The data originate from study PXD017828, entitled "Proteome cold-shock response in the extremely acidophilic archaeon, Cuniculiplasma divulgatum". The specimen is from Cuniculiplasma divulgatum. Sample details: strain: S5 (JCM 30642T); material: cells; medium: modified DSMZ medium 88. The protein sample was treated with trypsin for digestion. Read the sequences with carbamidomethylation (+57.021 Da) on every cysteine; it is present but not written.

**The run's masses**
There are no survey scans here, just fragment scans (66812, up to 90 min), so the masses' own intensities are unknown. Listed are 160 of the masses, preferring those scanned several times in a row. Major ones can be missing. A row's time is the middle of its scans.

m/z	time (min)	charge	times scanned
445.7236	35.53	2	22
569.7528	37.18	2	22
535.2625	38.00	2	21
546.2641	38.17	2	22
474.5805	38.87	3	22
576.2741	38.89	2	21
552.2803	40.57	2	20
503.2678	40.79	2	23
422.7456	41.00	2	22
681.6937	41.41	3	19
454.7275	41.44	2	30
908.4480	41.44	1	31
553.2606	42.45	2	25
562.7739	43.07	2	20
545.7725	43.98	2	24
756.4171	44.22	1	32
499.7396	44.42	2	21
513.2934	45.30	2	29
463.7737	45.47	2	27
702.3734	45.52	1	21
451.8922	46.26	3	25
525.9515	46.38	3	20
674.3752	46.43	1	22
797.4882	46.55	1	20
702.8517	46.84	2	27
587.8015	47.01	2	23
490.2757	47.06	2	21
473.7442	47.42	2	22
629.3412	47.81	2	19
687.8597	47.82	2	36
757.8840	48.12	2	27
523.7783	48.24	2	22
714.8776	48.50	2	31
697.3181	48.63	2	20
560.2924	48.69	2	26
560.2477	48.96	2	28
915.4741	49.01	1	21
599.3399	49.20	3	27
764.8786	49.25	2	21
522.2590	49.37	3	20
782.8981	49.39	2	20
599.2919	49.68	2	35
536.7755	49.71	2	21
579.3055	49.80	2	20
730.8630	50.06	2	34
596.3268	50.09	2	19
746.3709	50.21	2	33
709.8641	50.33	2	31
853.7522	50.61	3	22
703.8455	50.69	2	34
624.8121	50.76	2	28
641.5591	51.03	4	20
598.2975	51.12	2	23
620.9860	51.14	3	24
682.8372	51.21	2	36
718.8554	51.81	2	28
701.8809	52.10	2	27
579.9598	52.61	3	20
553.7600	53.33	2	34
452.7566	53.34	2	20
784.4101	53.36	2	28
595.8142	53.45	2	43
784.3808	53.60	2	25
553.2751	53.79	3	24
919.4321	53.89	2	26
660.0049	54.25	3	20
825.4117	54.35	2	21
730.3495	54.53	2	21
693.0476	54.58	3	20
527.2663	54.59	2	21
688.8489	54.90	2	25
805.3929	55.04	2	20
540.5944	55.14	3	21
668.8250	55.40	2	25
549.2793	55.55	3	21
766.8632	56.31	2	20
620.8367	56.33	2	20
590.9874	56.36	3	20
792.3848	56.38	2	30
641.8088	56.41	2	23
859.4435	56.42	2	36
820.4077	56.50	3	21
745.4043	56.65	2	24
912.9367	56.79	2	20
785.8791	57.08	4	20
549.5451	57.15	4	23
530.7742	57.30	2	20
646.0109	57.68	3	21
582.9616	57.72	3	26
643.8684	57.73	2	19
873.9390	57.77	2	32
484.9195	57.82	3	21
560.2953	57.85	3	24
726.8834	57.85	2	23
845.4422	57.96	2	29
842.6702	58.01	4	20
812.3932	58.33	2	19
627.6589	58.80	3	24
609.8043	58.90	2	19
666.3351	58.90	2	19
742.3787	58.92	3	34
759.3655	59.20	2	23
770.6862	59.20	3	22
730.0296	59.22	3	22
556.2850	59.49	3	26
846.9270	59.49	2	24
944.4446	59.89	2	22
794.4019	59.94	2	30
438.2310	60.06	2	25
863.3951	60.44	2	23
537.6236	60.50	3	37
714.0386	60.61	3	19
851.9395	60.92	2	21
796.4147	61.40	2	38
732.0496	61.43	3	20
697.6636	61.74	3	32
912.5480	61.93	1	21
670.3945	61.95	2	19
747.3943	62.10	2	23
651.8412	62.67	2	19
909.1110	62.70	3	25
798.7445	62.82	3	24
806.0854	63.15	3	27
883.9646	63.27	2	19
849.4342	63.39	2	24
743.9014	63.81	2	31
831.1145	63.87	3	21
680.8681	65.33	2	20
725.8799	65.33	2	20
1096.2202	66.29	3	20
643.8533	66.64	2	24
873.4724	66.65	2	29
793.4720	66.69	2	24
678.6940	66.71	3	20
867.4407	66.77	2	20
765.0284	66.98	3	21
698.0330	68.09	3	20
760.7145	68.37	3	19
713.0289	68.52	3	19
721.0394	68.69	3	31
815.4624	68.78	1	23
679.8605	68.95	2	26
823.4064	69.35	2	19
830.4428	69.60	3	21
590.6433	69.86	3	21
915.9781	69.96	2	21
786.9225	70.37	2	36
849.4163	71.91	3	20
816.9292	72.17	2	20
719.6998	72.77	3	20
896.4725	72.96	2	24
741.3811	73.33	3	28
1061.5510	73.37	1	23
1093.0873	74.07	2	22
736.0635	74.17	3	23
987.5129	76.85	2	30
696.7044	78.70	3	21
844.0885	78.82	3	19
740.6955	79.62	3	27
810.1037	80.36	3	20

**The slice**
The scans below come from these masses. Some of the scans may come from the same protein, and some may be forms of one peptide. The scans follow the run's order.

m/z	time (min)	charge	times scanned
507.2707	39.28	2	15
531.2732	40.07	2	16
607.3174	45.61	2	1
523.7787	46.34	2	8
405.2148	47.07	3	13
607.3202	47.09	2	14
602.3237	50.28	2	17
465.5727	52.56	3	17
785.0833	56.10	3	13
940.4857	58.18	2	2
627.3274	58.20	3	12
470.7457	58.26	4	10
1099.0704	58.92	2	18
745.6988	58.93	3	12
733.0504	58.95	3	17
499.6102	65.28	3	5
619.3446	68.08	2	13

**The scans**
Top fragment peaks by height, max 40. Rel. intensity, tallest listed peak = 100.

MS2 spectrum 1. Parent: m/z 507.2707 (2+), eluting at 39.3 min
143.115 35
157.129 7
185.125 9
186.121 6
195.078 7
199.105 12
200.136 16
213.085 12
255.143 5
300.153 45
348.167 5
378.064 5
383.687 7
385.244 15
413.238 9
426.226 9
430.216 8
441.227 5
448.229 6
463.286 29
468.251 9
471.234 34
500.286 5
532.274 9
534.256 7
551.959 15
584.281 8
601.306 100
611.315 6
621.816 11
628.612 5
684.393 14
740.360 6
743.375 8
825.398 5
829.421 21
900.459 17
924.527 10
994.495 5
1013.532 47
Fragment matches: {"y5": 601.306, "y7 +DI": 829.421, "y8 +A": 900.459, "b3 +IAD": 300.153, "b4 +I": 413.238, "y5-NH3": 584.281, "a4": 385.244, "precursor": 1013.532}
What it could be:
  IADIPNTNR: 0.99
From: Orotidine 5'-phosphate decarboxylase (CPM_1904, A0A1R4A9P4)

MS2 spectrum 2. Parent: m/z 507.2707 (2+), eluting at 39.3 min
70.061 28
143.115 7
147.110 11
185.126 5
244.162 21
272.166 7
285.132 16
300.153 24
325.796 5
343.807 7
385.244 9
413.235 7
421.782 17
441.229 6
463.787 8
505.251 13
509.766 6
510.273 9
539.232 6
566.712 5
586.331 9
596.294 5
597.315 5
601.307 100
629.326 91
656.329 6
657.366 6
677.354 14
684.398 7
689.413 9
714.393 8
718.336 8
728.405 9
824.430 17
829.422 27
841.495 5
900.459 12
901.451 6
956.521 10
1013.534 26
The same precursor as scan 1 and at about the same time. Shared peaks include that scan's b3, b4, y5, y7 and y8.
Fragment matches: {"y5": 601.307, "y6 +I": 714.393, "y7 +D": 829.422, "y8 +A": 900.459, "b2 +IA": 185.126, "b3 +D": 300.153, "b4 +I": 413.235, "a4": 385.244, "precursor": 1013.534}
What it could be:
  IADIPNTNR: 0.98
From: Orotidine 5'-phosphate decarboxylase (CPM_1904, A0A1R4A9P4)

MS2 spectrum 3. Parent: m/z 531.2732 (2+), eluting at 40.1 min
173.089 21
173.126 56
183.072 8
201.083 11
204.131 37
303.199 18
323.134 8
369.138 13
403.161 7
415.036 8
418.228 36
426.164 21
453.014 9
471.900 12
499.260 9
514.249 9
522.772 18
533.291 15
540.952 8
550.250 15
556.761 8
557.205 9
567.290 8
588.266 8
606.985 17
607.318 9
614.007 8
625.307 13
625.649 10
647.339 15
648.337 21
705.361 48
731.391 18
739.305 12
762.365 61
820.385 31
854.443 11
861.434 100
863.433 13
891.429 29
Fragment matches: {"y5": 533.291, "y6 +N": 647.339, "y7 +D": 762.365, "y8 +V": 861.434, "a2": 173.126, "precursor-NH3^2": 522.772}
What it could be:
  SLVDNSGEIK: 0.90
From: Orotidine 5'-phosphate decarboxylase (CPM_1904, A0A1R4A9P4)

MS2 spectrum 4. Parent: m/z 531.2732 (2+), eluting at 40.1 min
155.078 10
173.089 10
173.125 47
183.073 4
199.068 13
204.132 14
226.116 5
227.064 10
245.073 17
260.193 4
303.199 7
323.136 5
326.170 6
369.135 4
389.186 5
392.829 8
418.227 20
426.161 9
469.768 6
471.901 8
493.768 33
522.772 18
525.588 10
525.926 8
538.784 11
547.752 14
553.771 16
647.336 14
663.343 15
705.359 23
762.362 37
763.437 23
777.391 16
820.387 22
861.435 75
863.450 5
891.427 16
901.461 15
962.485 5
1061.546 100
Same precursor as scan 3 and at about the same time. Recurring here: scan 3's y6, y7 and y8.
Fragment matches: {"y2 +IK": 260.193, "y6": 647.336, "y7 +D": 762.362, "y8 +V": 861.435, "a2": 173.125, "precursor-NH3^2": 522.772, "precursor": 1061.546}
What it could be:
  SLVDNSGEIK: 0.90
From: Orotidine 5'-phosphate decarboxylase (CPM_1904, A0A1R4A9P4)

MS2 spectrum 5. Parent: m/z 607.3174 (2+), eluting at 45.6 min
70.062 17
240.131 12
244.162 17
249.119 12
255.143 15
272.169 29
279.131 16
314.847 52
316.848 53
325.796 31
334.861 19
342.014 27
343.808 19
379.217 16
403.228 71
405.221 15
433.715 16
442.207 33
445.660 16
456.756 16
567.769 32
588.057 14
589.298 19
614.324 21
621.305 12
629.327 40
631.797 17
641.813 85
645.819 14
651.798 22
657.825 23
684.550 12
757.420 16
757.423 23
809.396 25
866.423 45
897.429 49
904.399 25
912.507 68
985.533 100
Fragment matches: {"y2 +PR": 272.169, "y5 +EEV": 629.327, "y6 +K": 757.420, "y6^2": 379.217, "y8 +DL": 985.533, "y2-NH3": 255.143}
What it could be:
  DIDLKEEVPR: 0.90
From: Acyl-CoA dehydrogenase (CSP5_1741, A0A1N5WD17)

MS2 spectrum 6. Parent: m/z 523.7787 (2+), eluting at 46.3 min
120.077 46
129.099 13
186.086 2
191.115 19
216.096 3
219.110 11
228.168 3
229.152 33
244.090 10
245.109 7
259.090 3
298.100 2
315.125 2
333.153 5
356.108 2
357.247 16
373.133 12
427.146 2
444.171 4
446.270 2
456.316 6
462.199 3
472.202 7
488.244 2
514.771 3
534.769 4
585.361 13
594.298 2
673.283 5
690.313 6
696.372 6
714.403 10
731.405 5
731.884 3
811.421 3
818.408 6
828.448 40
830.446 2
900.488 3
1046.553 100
Fragment matches: {"y2 +PL": 229.152, "y3 +K": 357.247, "y4 +V": 456.316, "y5 +E": 585.361, "y6 +E": 714.403, "y7 +N": 828.448, "b2 +FA": 219.110, "b3 +N": 333.153, "b4 +E": 462.199, "b6 +EV": 690.313, "b7 +K": 818.408, "y7-NH3": 811.421, "b6-NH3": 673.283, "a2": 191.115, "precursor-H2O^2": 514.771, "precursor": 1046.553, "AN internal": 186.086, "EE internal": 259.090, "NEE internal": 373.133, "ANEE internal": 444.171, "NEEV internal": 472.202}
What it could be:
  FANEEVKPL: 0.99
From: Acyl-CoA dehydrogenase (CSP5_1741, A0A1N5WD17)

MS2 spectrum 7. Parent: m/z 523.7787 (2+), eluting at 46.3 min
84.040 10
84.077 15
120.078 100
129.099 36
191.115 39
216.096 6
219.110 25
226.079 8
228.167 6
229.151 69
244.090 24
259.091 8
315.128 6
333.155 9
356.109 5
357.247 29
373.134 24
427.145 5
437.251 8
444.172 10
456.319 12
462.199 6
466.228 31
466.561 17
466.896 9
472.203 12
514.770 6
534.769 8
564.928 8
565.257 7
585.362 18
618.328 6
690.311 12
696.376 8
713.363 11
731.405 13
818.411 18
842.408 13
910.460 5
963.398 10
The same precursor as scan 6 and at about the same time. Shared peaks include that scan's b3, b4, b6, b7, y2, y3, y4 and y5.
Fragment matches: {"y2 +PL": 229.151, "y3 +K": 357.247, "y4 +V": 456.319, "y5 +E": 585.362, "b2 +FA": 219.110, "b3 +N": 333.155, "b4 +E": 462.199, "b6 +EV": 690.311, "b7 +K": 818.411, "a2": 191.115, "precursor-H2O^2": 514.770, "ANE internal": 315.128, "NEE internal": 373.134, "ANEE internal": 444.172, "NEEV internal": 472.203}
What it could be:
  FANEEVKPL: 0.99
From: Acyl-CoA dehydrogenase (CSP5_1741, A0A1N5WD17)

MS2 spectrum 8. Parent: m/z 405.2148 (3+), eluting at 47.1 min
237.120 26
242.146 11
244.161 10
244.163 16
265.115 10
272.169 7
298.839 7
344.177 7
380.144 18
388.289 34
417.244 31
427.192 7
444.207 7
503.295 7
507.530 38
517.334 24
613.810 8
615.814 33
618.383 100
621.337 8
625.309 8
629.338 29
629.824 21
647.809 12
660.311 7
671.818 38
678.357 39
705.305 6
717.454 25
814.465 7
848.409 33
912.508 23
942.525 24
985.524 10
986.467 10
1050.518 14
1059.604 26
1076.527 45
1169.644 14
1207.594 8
The same neutral mass as scan 5, at another charge. Shared peaks include that scan's y2, y5 and y8.
Fragment matches: {"y2 +PR": 272.169, "y5 +EEV": 629.338, "y8 +DLK": 985.524}
What it could be:
  DIDLKEEVPR: 0.90
From: Acyl-CoA dehydrogenase (CSP5_1741, A0A1N5WD17)

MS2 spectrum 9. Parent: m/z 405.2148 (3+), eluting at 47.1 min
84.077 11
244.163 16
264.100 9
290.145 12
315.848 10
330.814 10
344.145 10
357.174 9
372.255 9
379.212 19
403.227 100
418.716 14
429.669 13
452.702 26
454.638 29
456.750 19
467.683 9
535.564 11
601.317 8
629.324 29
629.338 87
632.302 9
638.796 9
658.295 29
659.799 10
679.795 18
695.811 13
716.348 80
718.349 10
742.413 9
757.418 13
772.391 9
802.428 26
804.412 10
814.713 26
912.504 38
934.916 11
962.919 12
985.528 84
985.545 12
The same neutral mass as scan 5, in a different charge state. The peaks in common include scan 5's y5, y6, y6^2 and y8.
Fragment matches: {"y5": 629.324, "y6 +K": 757.418, "y6^2": 379.212, "y8 +DL": 985.528, "b3 +DID": 344.145}
What it could be:
  DIDLKEEVPR: 0.90
From: Acyl-CoA dehydrogenase (CSP5_1741, A0A1N5WD17)

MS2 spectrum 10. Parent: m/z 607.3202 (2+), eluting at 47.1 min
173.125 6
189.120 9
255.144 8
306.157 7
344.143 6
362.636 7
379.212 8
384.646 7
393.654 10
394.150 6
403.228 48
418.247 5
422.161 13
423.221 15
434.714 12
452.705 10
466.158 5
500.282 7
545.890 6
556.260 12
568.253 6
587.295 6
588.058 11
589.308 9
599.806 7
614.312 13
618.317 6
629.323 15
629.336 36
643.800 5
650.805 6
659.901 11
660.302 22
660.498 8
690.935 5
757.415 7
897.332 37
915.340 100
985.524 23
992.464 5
Same neutral mass as scan 9, in a different charge state and at about the same time. The peaks in common include that scan's b3, y5, y6, y6^2 and y8.
Fragment matches: {"y4": 500.282, "y5 +E": 629.323, "y6 +K": 757.415, "y6^2": 379.212, "y8 +DL": 985.524, "b3 +DID": 344.143, "y2-NH3": 255.144, "y5-H2O^2": 306.157}
What it could be:
  DIDLKEEVPR: 0.90
From: Acyl-CoA dehydrogenase (CSP5_1741, A0A1N5WD17)

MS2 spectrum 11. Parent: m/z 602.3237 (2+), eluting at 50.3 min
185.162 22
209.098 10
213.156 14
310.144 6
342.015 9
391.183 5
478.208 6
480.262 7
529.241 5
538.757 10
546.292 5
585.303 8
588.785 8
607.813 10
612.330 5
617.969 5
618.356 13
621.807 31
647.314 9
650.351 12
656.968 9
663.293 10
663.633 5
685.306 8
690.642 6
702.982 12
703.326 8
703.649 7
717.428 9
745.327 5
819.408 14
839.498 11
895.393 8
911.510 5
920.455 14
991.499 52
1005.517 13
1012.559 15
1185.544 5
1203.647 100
Fragment matches: {"y3 +DEK": 391.183, "y8": 920.455, "y9 +A": 991.499, "b2 +IV": 213.156, "y6-NH3": 703.326, "a2": 185.162, "precursor": 1203.647}
What it could be:
  IVASLDITDEK: 0.90
From: Orotidine 5'-phosphate decarboxylase (CPM_1904, A0A1R4A9P4)

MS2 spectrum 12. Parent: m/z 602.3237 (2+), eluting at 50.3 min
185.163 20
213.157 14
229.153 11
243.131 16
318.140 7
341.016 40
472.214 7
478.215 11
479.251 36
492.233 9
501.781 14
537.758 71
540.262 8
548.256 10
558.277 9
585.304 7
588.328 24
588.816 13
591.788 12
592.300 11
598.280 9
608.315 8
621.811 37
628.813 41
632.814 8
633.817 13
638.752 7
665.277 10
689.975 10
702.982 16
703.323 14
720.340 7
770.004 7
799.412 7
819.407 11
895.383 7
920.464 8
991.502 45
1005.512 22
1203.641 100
Fragment matches: {"y4": 492.233, "y6 +DI": 720.340, "y8 +SL": 920.464, "y9 +A": 991.502, "y6-NH3": 703.323, "a2": 185.163}
What it could be:
  IVASLDITDEK: 0.90
From: Orotidine 5'-phosphate decarboxylase (CPM_1904, A0A1R4A9P4)

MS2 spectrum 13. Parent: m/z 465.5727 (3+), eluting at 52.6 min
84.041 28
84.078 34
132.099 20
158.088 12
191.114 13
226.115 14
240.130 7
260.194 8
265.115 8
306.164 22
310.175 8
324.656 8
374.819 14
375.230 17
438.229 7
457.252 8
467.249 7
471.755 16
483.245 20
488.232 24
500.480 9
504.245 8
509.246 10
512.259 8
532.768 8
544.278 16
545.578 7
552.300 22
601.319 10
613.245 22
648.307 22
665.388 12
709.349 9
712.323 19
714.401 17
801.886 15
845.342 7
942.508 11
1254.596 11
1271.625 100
Fragment matches: {"y2 +IK": 260.194, "y4 +EY": 552.300, "y5 +L": 665.388, "b5-H2O": 613.245, "b6-H2O": 712.323}
What it could be:
  EEEKDVLEYIK: 0.90
From: Acyl-CoA dehydrogenase (CSP5_1741, A0A1N5WD17)

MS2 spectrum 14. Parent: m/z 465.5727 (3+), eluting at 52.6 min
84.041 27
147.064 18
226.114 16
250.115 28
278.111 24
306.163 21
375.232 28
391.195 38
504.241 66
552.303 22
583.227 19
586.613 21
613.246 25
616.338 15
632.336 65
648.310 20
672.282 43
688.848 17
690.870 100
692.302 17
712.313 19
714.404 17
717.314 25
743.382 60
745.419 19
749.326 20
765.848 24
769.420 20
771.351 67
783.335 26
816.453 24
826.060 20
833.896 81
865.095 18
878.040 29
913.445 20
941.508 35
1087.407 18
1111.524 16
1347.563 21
Fragment matches: {"y4": 552.303, "b5-H2O": 613.246, "b6-H2O": 712.313}
What it could be:
  EEEKDVLEYIK: 0.60
  something unlisted: 0.40
From: Acyl-CoA dehydrogenase (CSP5_1741, A0A1N5WD17), if the peptide is right

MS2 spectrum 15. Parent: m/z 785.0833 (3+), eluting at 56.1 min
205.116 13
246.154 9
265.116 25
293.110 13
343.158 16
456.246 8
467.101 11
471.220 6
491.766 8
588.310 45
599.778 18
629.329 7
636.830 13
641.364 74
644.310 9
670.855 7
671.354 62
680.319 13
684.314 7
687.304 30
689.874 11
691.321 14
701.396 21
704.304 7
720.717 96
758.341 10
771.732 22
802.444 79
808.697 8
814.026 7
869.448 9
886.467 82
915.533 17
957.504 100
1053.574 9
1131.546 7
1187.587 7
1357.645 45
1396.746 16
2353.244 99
Fragment matches: {"y11": 957.504, "y13 +TE": 1187.587, "b9": 869.448, "b10^2 +L": 491.766, "b11 +A": 1053.574, "b14 +LTE": 1396.746, "b14-H2O^2": 689.874, "precursor": 2353.244}
What it could be:
  RVAEGEIGGLALTEPGAGSDAAAIK: 0.60
  something unlisted: 0.40
From: Acyl-CoA dehydrogenase (CSP5_1741, A0A1N5WD17), if the peptide is right

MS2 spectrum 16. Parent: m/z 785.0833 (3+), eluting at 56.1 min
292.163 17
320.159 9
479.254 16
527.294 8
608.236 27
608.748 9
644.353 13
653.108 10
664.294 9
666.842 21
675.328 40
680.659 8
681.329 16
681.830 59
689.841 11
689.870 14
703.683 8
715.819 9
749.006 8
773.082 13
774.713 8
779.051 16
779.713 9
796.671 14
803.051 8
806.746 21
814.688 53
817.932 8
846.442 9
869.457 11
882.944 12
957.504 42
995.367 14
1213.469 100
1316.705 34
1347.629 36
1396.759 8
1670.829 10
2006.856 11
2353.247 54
Fragment matches: {"y11": 957.504, "y11^2": 479.254, "b9": 869.457, "b11^2 +LA": 527.294, "b14 +LTE": 1396.759, "precursor": 2353.247}
What it could be:
  RVAEGEIGGLALTEPGAGSDAAAIK: 0.60
  something unlisted: 0.40
From: Acyl-CoA dehydrogenase (CSP5_1741, A0A1N5WD17), if the peptide is right

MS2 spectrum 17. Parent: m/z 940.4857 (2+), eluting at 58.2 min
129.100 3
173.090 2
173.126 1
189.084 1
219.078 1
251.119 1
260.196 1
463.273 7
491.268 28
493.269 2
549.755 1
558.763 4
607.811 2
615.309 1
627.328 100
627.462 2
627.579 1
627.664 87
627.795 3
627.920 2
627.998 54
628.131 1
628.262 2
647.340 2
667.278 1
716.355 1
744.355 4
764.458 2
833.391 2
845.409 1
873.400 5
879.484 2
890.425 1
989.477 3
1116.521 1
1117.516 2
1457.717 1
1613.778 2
Fragment matches: {"y2 +IK": 260.196, "y6": 764.458, "y7 +D": 879.484, "b5": 615.309, "b6 +E": 744.355, "b7 +E": 873.400, "b9 +KD": 1116.521, "b9^2": 558.763, "b12 +VLE": 1457.717, "b9-H2O^2": 549.755, "a6": 716.355, "b9 isotope": 1117.516}
What it could be:
  SELREEEKDVLEYIK: 0.90
From: Acyl-CoA dehydrogenase (CSP5_1741, A0A1N5WD17)

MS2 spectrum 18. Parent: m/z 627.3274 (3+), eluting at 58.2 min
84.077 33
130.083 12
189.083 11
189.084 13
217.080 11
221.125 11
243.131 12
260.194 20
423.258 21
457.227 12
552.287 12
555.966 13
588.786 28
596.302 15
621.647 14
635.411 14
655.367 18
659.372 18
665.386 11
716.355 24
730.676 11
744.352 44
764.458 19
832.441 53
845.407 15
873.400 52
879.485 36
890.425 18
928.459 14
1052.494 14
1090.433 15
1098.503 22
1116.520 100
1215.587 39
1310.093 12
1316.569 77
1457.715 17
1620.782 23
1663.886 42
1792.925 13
Same neutral mass as scan 17, in a different charge state and at about the same time. Shared peaks include that scan's b6, b7, b9, b12, y2, y6 and y7.
Fragment matches: {"y2 +IK": 260.194, "y3 +Y": 423.258, "y5 +LE": 665.386, "y6 +V": 764.458, "y7 +D": 879.485, "y13": 1663.886, "y13^2": 832.441, "y14 +E": 1792.925, "b2 +SE": 217.080, "b6": 744.352, "b7 +E": 873.400, "b9 +KD": 1116.520, "b10 +V": 1215.587, "b12 +LE": 1457.715, "b13 +Y": 1620.782, "b9-H2O": 1098.503, "a2": 189.084, "a6": 716.355, "precursor-NH3^3": 621.647, "DVLE internal": 457.227}
What it could be:
  SELREEEKDVLEYIK: 0.99
From: Acyl-CoA dehydrogenase (CSP5_1741, A0A1N5WD17)

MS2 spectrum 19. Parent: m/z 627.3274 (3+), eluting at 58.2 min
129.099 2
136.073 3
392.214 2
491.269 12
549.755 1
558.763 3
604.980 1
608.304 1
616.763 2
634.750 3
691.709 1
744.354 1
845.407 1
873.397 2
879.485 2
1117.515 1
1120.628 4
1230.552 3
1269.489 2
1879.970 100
The same precursor as scan 18 and at about the same time. Recurring here: scan 18's b6, b7 and y7.
Fragment matches: {"y7": 879.485, "b6": 744.354, "b7 +E": 873.397, "b9^2 +KD": 558.763, "b10^2 +V": 608.304, "b9-H2O^2": 549.755, "a7": 845.407, "precursor": 1879.970}
What it could be:
  SELREEEKDVLEYIK: 0.90
From: Acyl-CoA dehydrogenase (CSP5_1741, A0A1N5WD17)

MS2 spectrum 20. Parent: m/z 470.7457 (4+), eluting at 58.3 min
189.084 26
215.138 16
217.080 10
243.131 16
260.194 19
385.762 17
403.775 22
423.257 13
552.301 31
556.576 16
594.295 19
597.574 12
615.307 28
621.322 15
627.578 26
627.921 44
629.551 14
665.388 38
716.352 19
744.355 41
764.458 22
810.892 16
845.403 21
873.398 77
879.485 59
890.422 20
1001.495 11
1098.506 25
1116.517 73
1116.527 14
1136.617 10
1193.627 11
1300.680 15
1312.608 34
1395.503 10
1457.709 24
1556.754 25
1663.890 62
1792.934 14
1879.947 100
Same neutral mass as scan 17, at another charge and at about the same time. Recurring here: scan 17's b5, b6, b7, b9, b12, y2, y6 and y7.
Fragment matches: {"y2 +IK": 260.194, "y3 +Y": 423.257, "y4 +E": 552.301, "y5 +L": 665.388, "y6 +V": 764.458, "y7 +D": 879.485, "y9 +EK": 1136.617, "y13": 1663.890, "y14 +E": 1792.934, "b2 +SE": 217.080, "b5 +LRE": 615.307, "b6 +E": 744.355, "b7 +E": 873.398, "b8 +K": 1001.495, "b9 +D": 1116.517, "b12 +VLE": 1457.709, "b13^2 +Y": 810.892, "b9-H2O": 1098.506, "a2": 189.084, "a7": 845.403}
What it could be:
  SELREEEKDVLEYIK: 0.99
From: Acyl-CoA dehydrogenase (CSP5_1741, A0A1N5WD17)

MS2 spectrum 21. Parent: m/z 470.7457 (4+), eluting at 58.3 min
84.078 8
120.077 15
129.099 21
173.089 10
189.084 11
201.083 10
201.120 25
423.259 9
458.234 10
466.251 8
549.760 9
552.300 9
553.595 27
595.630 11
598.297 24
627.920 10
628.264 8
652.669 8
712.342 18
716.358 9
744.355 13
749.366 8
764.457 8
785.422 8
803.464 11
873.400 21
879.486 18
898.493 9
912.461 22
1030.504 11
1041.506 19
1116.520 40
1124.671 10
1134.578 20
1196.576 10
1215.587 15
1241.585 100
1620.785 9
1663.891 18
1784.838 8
Same precursor as scan 20 and at about the same time. The peaks in common include scan 20's b6, b7, b9, y3, y4, y6, y7 and y13.
Fragment matches: {"y3 +YIK": 423.259, "y4 +E": 552.300, "y6 +VL": 764.457, "y7 +D": 879.486, "y13": 1663.891, "b6": 744.355, "b7 +E": 873.400, "b9 +KD": 1116.520, "b10 +V": 1215.587, "b13 +LEY": 1620.785, "b9-H2O^2": 549.760, "a6": 716.358, "precursor-H2O^4": 466.251}
What it could be:
  SELREEEKDVLEYIK: 0.99
From: Acyl-CoA dehydrogenase (CSP5_1741, A0A1N5WD17)

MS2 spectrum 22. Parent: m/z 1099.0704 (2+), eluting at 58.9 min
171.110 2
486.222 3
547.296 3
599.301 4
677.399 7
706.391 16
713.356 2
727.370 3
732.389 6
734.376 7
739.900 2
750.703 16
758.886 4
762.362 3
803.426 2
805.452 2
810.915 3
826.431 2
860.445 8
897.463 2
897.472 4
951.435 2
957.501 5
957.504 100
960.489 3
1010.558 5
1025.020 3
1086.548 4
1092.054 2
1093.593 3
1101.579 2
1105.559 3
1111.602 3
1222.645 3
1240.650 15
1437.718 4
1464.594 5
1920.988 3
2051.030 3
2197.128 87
Fragment matches: {"y8": 732.389, "y9 +A": 803.426, "y10 +G": 860.445, "y11 +P": 957.501, "y12 +E": 1086.548, "b2 +VA": 171.110, "b5 +EGE": 486.222, "b6 +I": 599.301, "b8 +GG": 713.356, "b9 +L": 826.431, "b10 +A": 897.472, "b11 +L": 1010.558, "b12 +T": 1111.602, "b13 +E": 1240.650, "b23": 2051.030, "y16-NH3^2": 734.376, "b12-H2O": 1093.593, "b13-H2O": 1222.645, "precursor": 2197.128}
What it could be:
  VAEGEIGGLALTEPGAGSDAAAIK: 0.99
From: Acyl-CoA dehydrogenase (CSP5_1741, A0A1N5WD17)

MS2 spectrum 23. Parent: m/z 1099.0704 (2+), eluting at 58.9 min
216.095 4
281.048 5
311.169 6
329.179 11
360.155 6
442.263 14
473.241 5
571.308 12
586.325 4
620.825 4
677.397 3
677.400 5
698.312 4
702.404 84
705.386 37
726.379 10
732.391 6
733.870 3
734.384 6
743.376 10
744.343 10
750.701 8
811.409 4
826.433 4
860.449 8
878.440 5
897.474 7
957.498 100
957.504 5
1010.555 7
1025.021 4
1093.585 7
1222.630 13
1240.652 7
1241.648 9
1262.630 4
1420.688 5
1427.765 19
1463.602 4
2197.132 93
Same precursor as scan 22 and at about the same time. Shared peaks include scan 22's b9, b10, b11, b13, y8, y10 and y11.
Fragment matches: {"y8": 732.391, "y10 +GA": 860.449, "y11 +P": 957.498, "b9": 826.433, "b10 +A": 897.474, "b11 +L": 1010.555, "b13 +TE": 1240.652, "y6-NH3": 571.308, "y16-NH3^2": 734.384, "b12-H2O": 1093.585, "b13-H2O": 1222.630, "precursor": 2197.132, "b13 isotope": 1241.648}
What it could be:
  VAEGEIGGLALTEPGAGSDAAAIK: 0.90
From: Acyl-CoA dehydrogenase (CSP5_1741, A0A1N5WD17)

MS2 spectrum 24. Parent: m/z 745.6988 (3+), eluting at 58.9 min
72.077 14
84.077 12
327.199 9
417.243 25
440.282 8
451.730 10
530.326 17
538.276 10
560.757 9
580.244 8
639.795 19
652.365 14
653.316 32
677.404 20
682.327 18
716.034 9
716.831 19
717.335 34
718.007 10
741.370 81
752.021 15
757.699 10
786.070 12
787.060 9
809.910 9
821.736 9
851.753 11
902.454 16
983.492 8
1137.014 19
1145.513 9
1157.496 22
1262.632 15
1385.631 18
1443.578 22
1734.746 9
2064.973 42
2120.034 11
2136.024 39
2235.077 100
Fragment matches: {"y22": 2064.973, "y23 +A": 2136.024, "precursor": 2235.077}
What it could be:
  VAEGEIGGLALTEPGAGSDAAAIK + a calcium ion in place of two protons (+37.947 Da) (site open): 0.30
  something unlisted: 0.70
From: Acyl-CoA dehydrogenase (CSP5_1741, A0A1N5WD17), if the peptide is right

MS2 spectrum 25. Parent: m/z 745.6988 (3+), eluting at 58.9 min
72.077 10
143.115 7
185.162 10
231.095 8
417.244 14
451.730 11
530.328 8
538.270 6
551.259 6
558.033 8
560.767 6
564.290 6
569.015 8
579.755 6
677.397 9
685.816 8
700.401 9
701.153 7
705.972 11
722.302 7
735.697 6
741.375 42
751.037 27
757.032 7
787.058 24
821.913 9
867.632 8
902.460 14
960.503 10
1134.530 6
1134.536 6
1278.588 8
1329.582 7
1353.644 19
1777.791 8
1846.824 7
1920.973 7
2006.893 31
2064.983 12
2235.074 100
Fragment matches: {"y22": 2064.983, "b13": 1278.588, "a2": 143.115, "precursor": 2235.074}
What it could be:
  VAEGEIGGLALTEPGAGSDAAAIK plus a calcium ion in place of two protons (+37.947 Da), site not determined: 0.30
  ISKTKAEEDSENNEELIER at M+1: 0.25
  something unlisted: 0.45
From: Acyl-CoA dehydrogenase (CSP5_1741, A0A1N5WD17), if the peptide is right

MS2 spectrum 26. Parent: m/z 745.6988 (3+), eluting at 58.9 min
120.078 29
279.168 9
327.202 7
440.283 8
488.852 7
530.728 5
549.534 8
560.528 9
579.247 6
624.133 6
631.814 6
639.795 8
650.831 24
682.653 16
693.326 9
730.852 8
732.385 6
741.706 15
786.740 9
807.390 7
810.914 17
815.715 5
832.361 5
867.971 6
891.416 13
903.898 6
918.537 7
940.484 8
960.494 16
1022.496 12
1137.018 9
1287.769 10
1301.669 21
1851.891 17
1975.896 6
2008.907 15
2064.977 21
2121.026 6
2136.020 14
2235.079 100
Fragment matches: {"y8": 732.385, "y14^2": 650.831, "y22": 2064.977, "y23 +A": 2136.020, "b22": 1975.896, "y11-NH3": 940.484, "precursor": 2235.079}
What it could be:
  VAEGEIGGLALTEPGAGSDAAAIK, carrying a calcium ion in place of two protons (+37.947 Da) at an undetermined site: 0.40
  something unlisted: 0.60
From: Acyl-CoA dehydrogenase (CSP5_1741, A0A1N5WD17), if the peptide is right

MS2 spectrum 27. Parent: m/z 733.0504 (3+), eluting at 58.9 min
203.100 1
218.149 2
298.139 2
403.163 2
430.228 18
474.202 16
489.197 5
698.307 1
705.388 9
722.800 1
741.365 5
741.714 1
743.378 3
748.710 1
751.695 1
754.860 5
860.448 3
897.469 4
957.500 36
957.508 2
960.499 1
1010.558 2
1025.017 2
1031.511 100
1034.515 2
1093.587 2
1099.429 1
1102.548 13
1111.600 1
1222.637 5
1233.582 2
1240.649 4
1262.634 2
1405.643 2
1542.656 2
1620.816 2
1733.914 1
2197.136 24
The same neutral mass as scan 22, at another charge and at about the same time. Recurring here: scan 22's b10, b11, b12, b13, y10 and y11.
Fragment matches: {"y10": 860.448, "y11 +P": 957.500, "b10": 897.469, "b11 +L": 1010.558, "b12 +T": 1111.600, "b13 +E": 1240.649, "b12-H2O": 1093.587, "b13-H2O": 1222.637, "precursor": 2197.136}
What it could be:
  VAEGEIGGLALTEPGAGSDAAAIK: 0.60
  something unlisted: 0.40
From: Acyl-CoA dehydrogenase (CSP5_1741, A0A1N5WD17), if the peptide is right

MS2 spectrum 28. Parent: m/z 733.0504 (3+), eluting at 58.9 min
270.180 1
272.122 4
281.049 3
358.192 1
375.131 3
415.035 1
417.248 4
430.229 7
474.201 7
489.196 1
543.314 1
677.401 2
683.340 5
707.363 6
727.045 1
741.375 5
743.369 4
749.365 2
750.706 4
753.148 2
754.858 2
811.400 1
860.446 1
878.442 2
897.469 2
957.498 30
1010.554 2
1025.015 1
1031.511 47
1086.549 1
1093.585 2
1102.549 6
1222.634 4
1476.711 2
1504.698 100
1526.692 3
The same neutral mass as scan 22, in a different charge state and at about the same time. The peaks in common include that scan's b10, b11, y10, y11 and y12.
Fragment matches: {"y10": 860.446, "y11 +P": 957.498, "y12 +E": 1086.549, "b10": 897.469, "b11 +L": 1010.554, "y8-NH3^2": 358.192, "b12-H2O": 1093.585, "b13-H2O": 1222.634, "precursor-H2O^3": 727.045}
What it could be:
  VAEGEIGGLALTEPGAGSDAAAIK: 0.60
  something unlisted: 0.40
From: Acyl-CoA dehydrogenase (CSP5_1741, A0A1N5WD17), if the peptide is right

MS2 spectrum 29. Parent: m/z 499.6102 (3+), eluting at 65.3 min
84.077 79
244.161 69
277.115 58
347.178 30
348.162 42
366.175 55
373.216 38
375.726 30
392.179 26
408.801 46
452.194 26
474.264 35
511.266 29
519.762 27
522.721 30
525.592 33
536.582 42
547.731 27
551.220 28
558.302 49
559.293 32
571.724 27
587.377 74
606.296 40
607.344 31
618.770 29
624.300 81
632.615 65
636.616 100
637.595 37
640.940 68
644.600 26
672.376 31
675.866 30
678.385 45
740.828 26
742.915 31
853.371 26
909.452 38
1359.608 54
Fragment matches: {"y2 +PK": 244.161, "y5 +SYI": 607.344, "y6 +A": 678.385, "b5": 559.293, "b6 +L": 672.376, "b12^2": 675.866}
What it could be:
  MKELGLFASYIPK: 0.90
From: Acyl-CoA dehydrogenase (CSP5_1741, A0A1N5WD17)

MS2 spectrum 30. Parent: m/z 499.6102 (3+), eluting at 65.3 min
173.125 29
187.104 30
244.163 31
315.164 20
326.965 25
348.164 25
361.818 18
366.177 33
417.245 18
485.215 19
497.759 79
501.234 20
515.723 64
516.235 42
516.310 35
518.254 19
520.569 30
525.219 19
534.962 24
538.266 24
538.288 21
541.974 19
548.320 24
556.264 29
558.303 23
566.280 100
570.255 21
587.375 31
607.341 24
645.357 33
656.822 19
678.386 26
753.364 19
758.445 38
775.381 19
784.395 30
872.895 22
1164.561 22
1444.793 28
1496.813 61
The same precursor as scan 29 and at about the same time. Recurring here: scan 29's y2, y5 and y6.
Fragment matches: {"y2 +PK": 244.163, "y5 +SYI": 607.341, "y6 +A": 678.386, "precursor": 1496.813}
What it could be:
  MKELGLFASYIPK: 0.90
From: Acyl-CoA dehydrogenase (CSP5_1741, A0A1N5WD17)

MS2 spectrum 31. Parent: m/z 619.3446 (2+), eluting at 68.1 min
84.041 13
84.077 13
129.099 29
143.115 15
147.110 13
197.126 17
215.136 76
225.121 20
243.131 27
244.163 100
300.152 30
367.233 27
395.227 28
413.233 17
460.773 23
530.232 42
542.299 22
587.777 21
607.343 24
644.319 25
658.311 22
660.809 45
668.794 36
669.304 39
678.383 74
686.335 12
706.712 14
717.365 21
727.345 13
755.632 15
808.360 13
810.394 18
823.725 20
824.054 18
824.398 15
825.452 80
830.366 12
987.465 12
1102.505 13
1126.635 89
Relative to scan 29, this peptide measures about 259.13 Da lighter. Recurring here: scan 29's y2, y5 and y6. Shifted by that mass: scan 29's b5 to 300.152 (b3 here), b6 to 413.233 (b4 here).
Fragment matches: {"y1 +K": 147.110, "y2 +P": 244.163, "y5 +SYI": 607.343, "y6 +A": 678.383, "y7 +F": 825.452, "b2 +EL": 243.131, "b3 +G": 300.152, "b4 +L": 413.233, "y1-H2O": 129.099, "y8-H2O^2": 460.773, "b2-H2O": 225.121, "b4-H2O": 395.227, "b5-H2O": 542.299, "a2": 215.136}
What it could be:
  ELGLFASYIPK: 0.99
From: Acyl-CoA dehydrogenase (CSP5_1741, A0A1N5WD17)

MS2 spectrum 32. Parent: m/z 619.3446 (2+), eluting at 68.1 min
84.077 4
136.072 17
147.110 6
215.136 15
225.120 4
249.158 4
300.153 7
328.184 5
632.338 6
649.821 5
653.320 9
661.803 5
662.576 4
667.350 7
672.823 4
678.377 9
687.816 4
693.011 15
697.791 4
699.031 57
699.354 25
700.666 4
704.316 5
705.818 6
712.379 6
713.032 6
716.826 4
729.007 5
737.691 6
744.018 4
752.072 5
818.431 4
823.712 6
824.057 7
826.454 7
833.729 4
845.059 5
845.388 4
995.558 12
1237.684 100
The same precursor as scan 31 and at about the same time. Recurring here: scan 31's b3, y1 and y6.
Fragment matches: {"y1 +K": 147.110, "y6": 678.377, "y9 +GLF": 995.558, "b3 +ELG": 300.153, "b2-H2O": 225.120, "a2": 215.136, "precursor": 1237.684}
What it could be:
  ELGLFASYIPK: 0.90
From: Acyl-CoA dehydrogenase (CSP5_1741, A0A1N5WD17)

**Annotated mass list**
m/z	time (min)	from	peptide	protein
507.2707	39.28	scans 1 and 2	IADIPNTNR	Orotidine 5'-phosphate decarboxylase (A0A1R4A9P4)
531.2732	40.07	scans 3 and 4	SLVDNSGEIK	Orotidine 5'-phosphate decarboxylase (A0A1R4A9P4)
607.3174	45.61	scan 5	DIDLKEEVPR	Acyl-CoA dehydrogenase (A0A1N5WD17)
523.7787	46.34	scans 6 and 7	FANEEVKPL	Acyl-CoA dehydrogenase (A0A1N5WD17)
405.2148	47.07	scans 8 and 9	DIDLKEEVPR	Acyl-CoA dehydrogenase (A0A1N5WD17)
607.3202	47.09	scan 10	DIDLKEEVPR	Acyl-CoA dehydrogenase (A0A1N5WD17)
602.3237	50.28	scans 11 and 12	IVASLDITDEK	Orotidine 5'-phosphate decarboxylase (A0A1R4A9P4)
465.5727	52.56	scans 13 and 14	EEEKDVLEYIK	Acyl-CoA dehydrogenase (A0A1N5WD17)
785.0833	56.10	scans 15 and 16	RVAEGEIGGLALTEPGAGSDAAAIK (uncertain)	Acyl-CoA dehydrogenase (A0A1N5WD17), if the peptide is right
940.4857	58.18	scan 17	SELREEEKDVLEYIK	Acyl-CoA dehydrogenase (A0A1N5WD17)
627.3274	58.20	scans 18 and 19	SELREEEKDVLEYIK	Acyl-CoA dehydrogenase (A0A1N5WD17)
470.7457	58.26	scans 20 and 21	SELREEEKDVLEYIK	Acyl-CoA dehydrogenase (A0A1N5WD17)
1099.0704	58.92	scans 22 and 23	VAEGEIGGLALTEPGAGSDAAAIK	Acyl-CoA dehydrogenase (A0A1N5WD17)
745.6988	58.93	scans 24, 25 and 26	VAEGEIGGLALTEPGAGSDAAAIK with a calcium ion in place of two protons (+37.947 Da); the site is not settled (only a guess)	Acyl-CoA dehydrogenase (A0A1N5WD17), if the peptide is right
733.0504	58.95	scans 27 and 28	VAEGEIGGLALTEPGAGSDAAAIK (uncertain)	Acyl-CoA dehydrogenase (A0A1N5WD17), if the peptide is right
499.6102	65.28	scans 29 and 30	MKELGLFASYIPK	Acyl-CoA dehydrogenase (A0A1N5WD17)
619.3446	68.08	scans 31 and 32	ELGLFASYIPK	Acyl-CoA dehydrogenase (A0A1N5WD17)

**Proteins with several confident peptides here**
- Scans 1, 2, 3, 4, 11 and 12: 3 peptides of Orotidine 5'-phosphate decarboxylase (CPM_1904, A0A1R4A9P4). These scans cover residues 5-15, 61-69 and 96-105 of its 208 residues.
- Scans 5, 6, 7, 8, 9, 10, 13, 17, 18, 19, 20, 21, 22, 23, 29, 30, 31 and 32: 7 peptides of Acyl-CoA dehydrogenase (CSP5_1741, A0A1N5WD17). These scans cover residues 2-16, 18-26, 29-38, 44-56 and 113-136 of its 381 residues. Scans 14, 15, 16, 24, 25, 26, 27 and 28 may belong here too.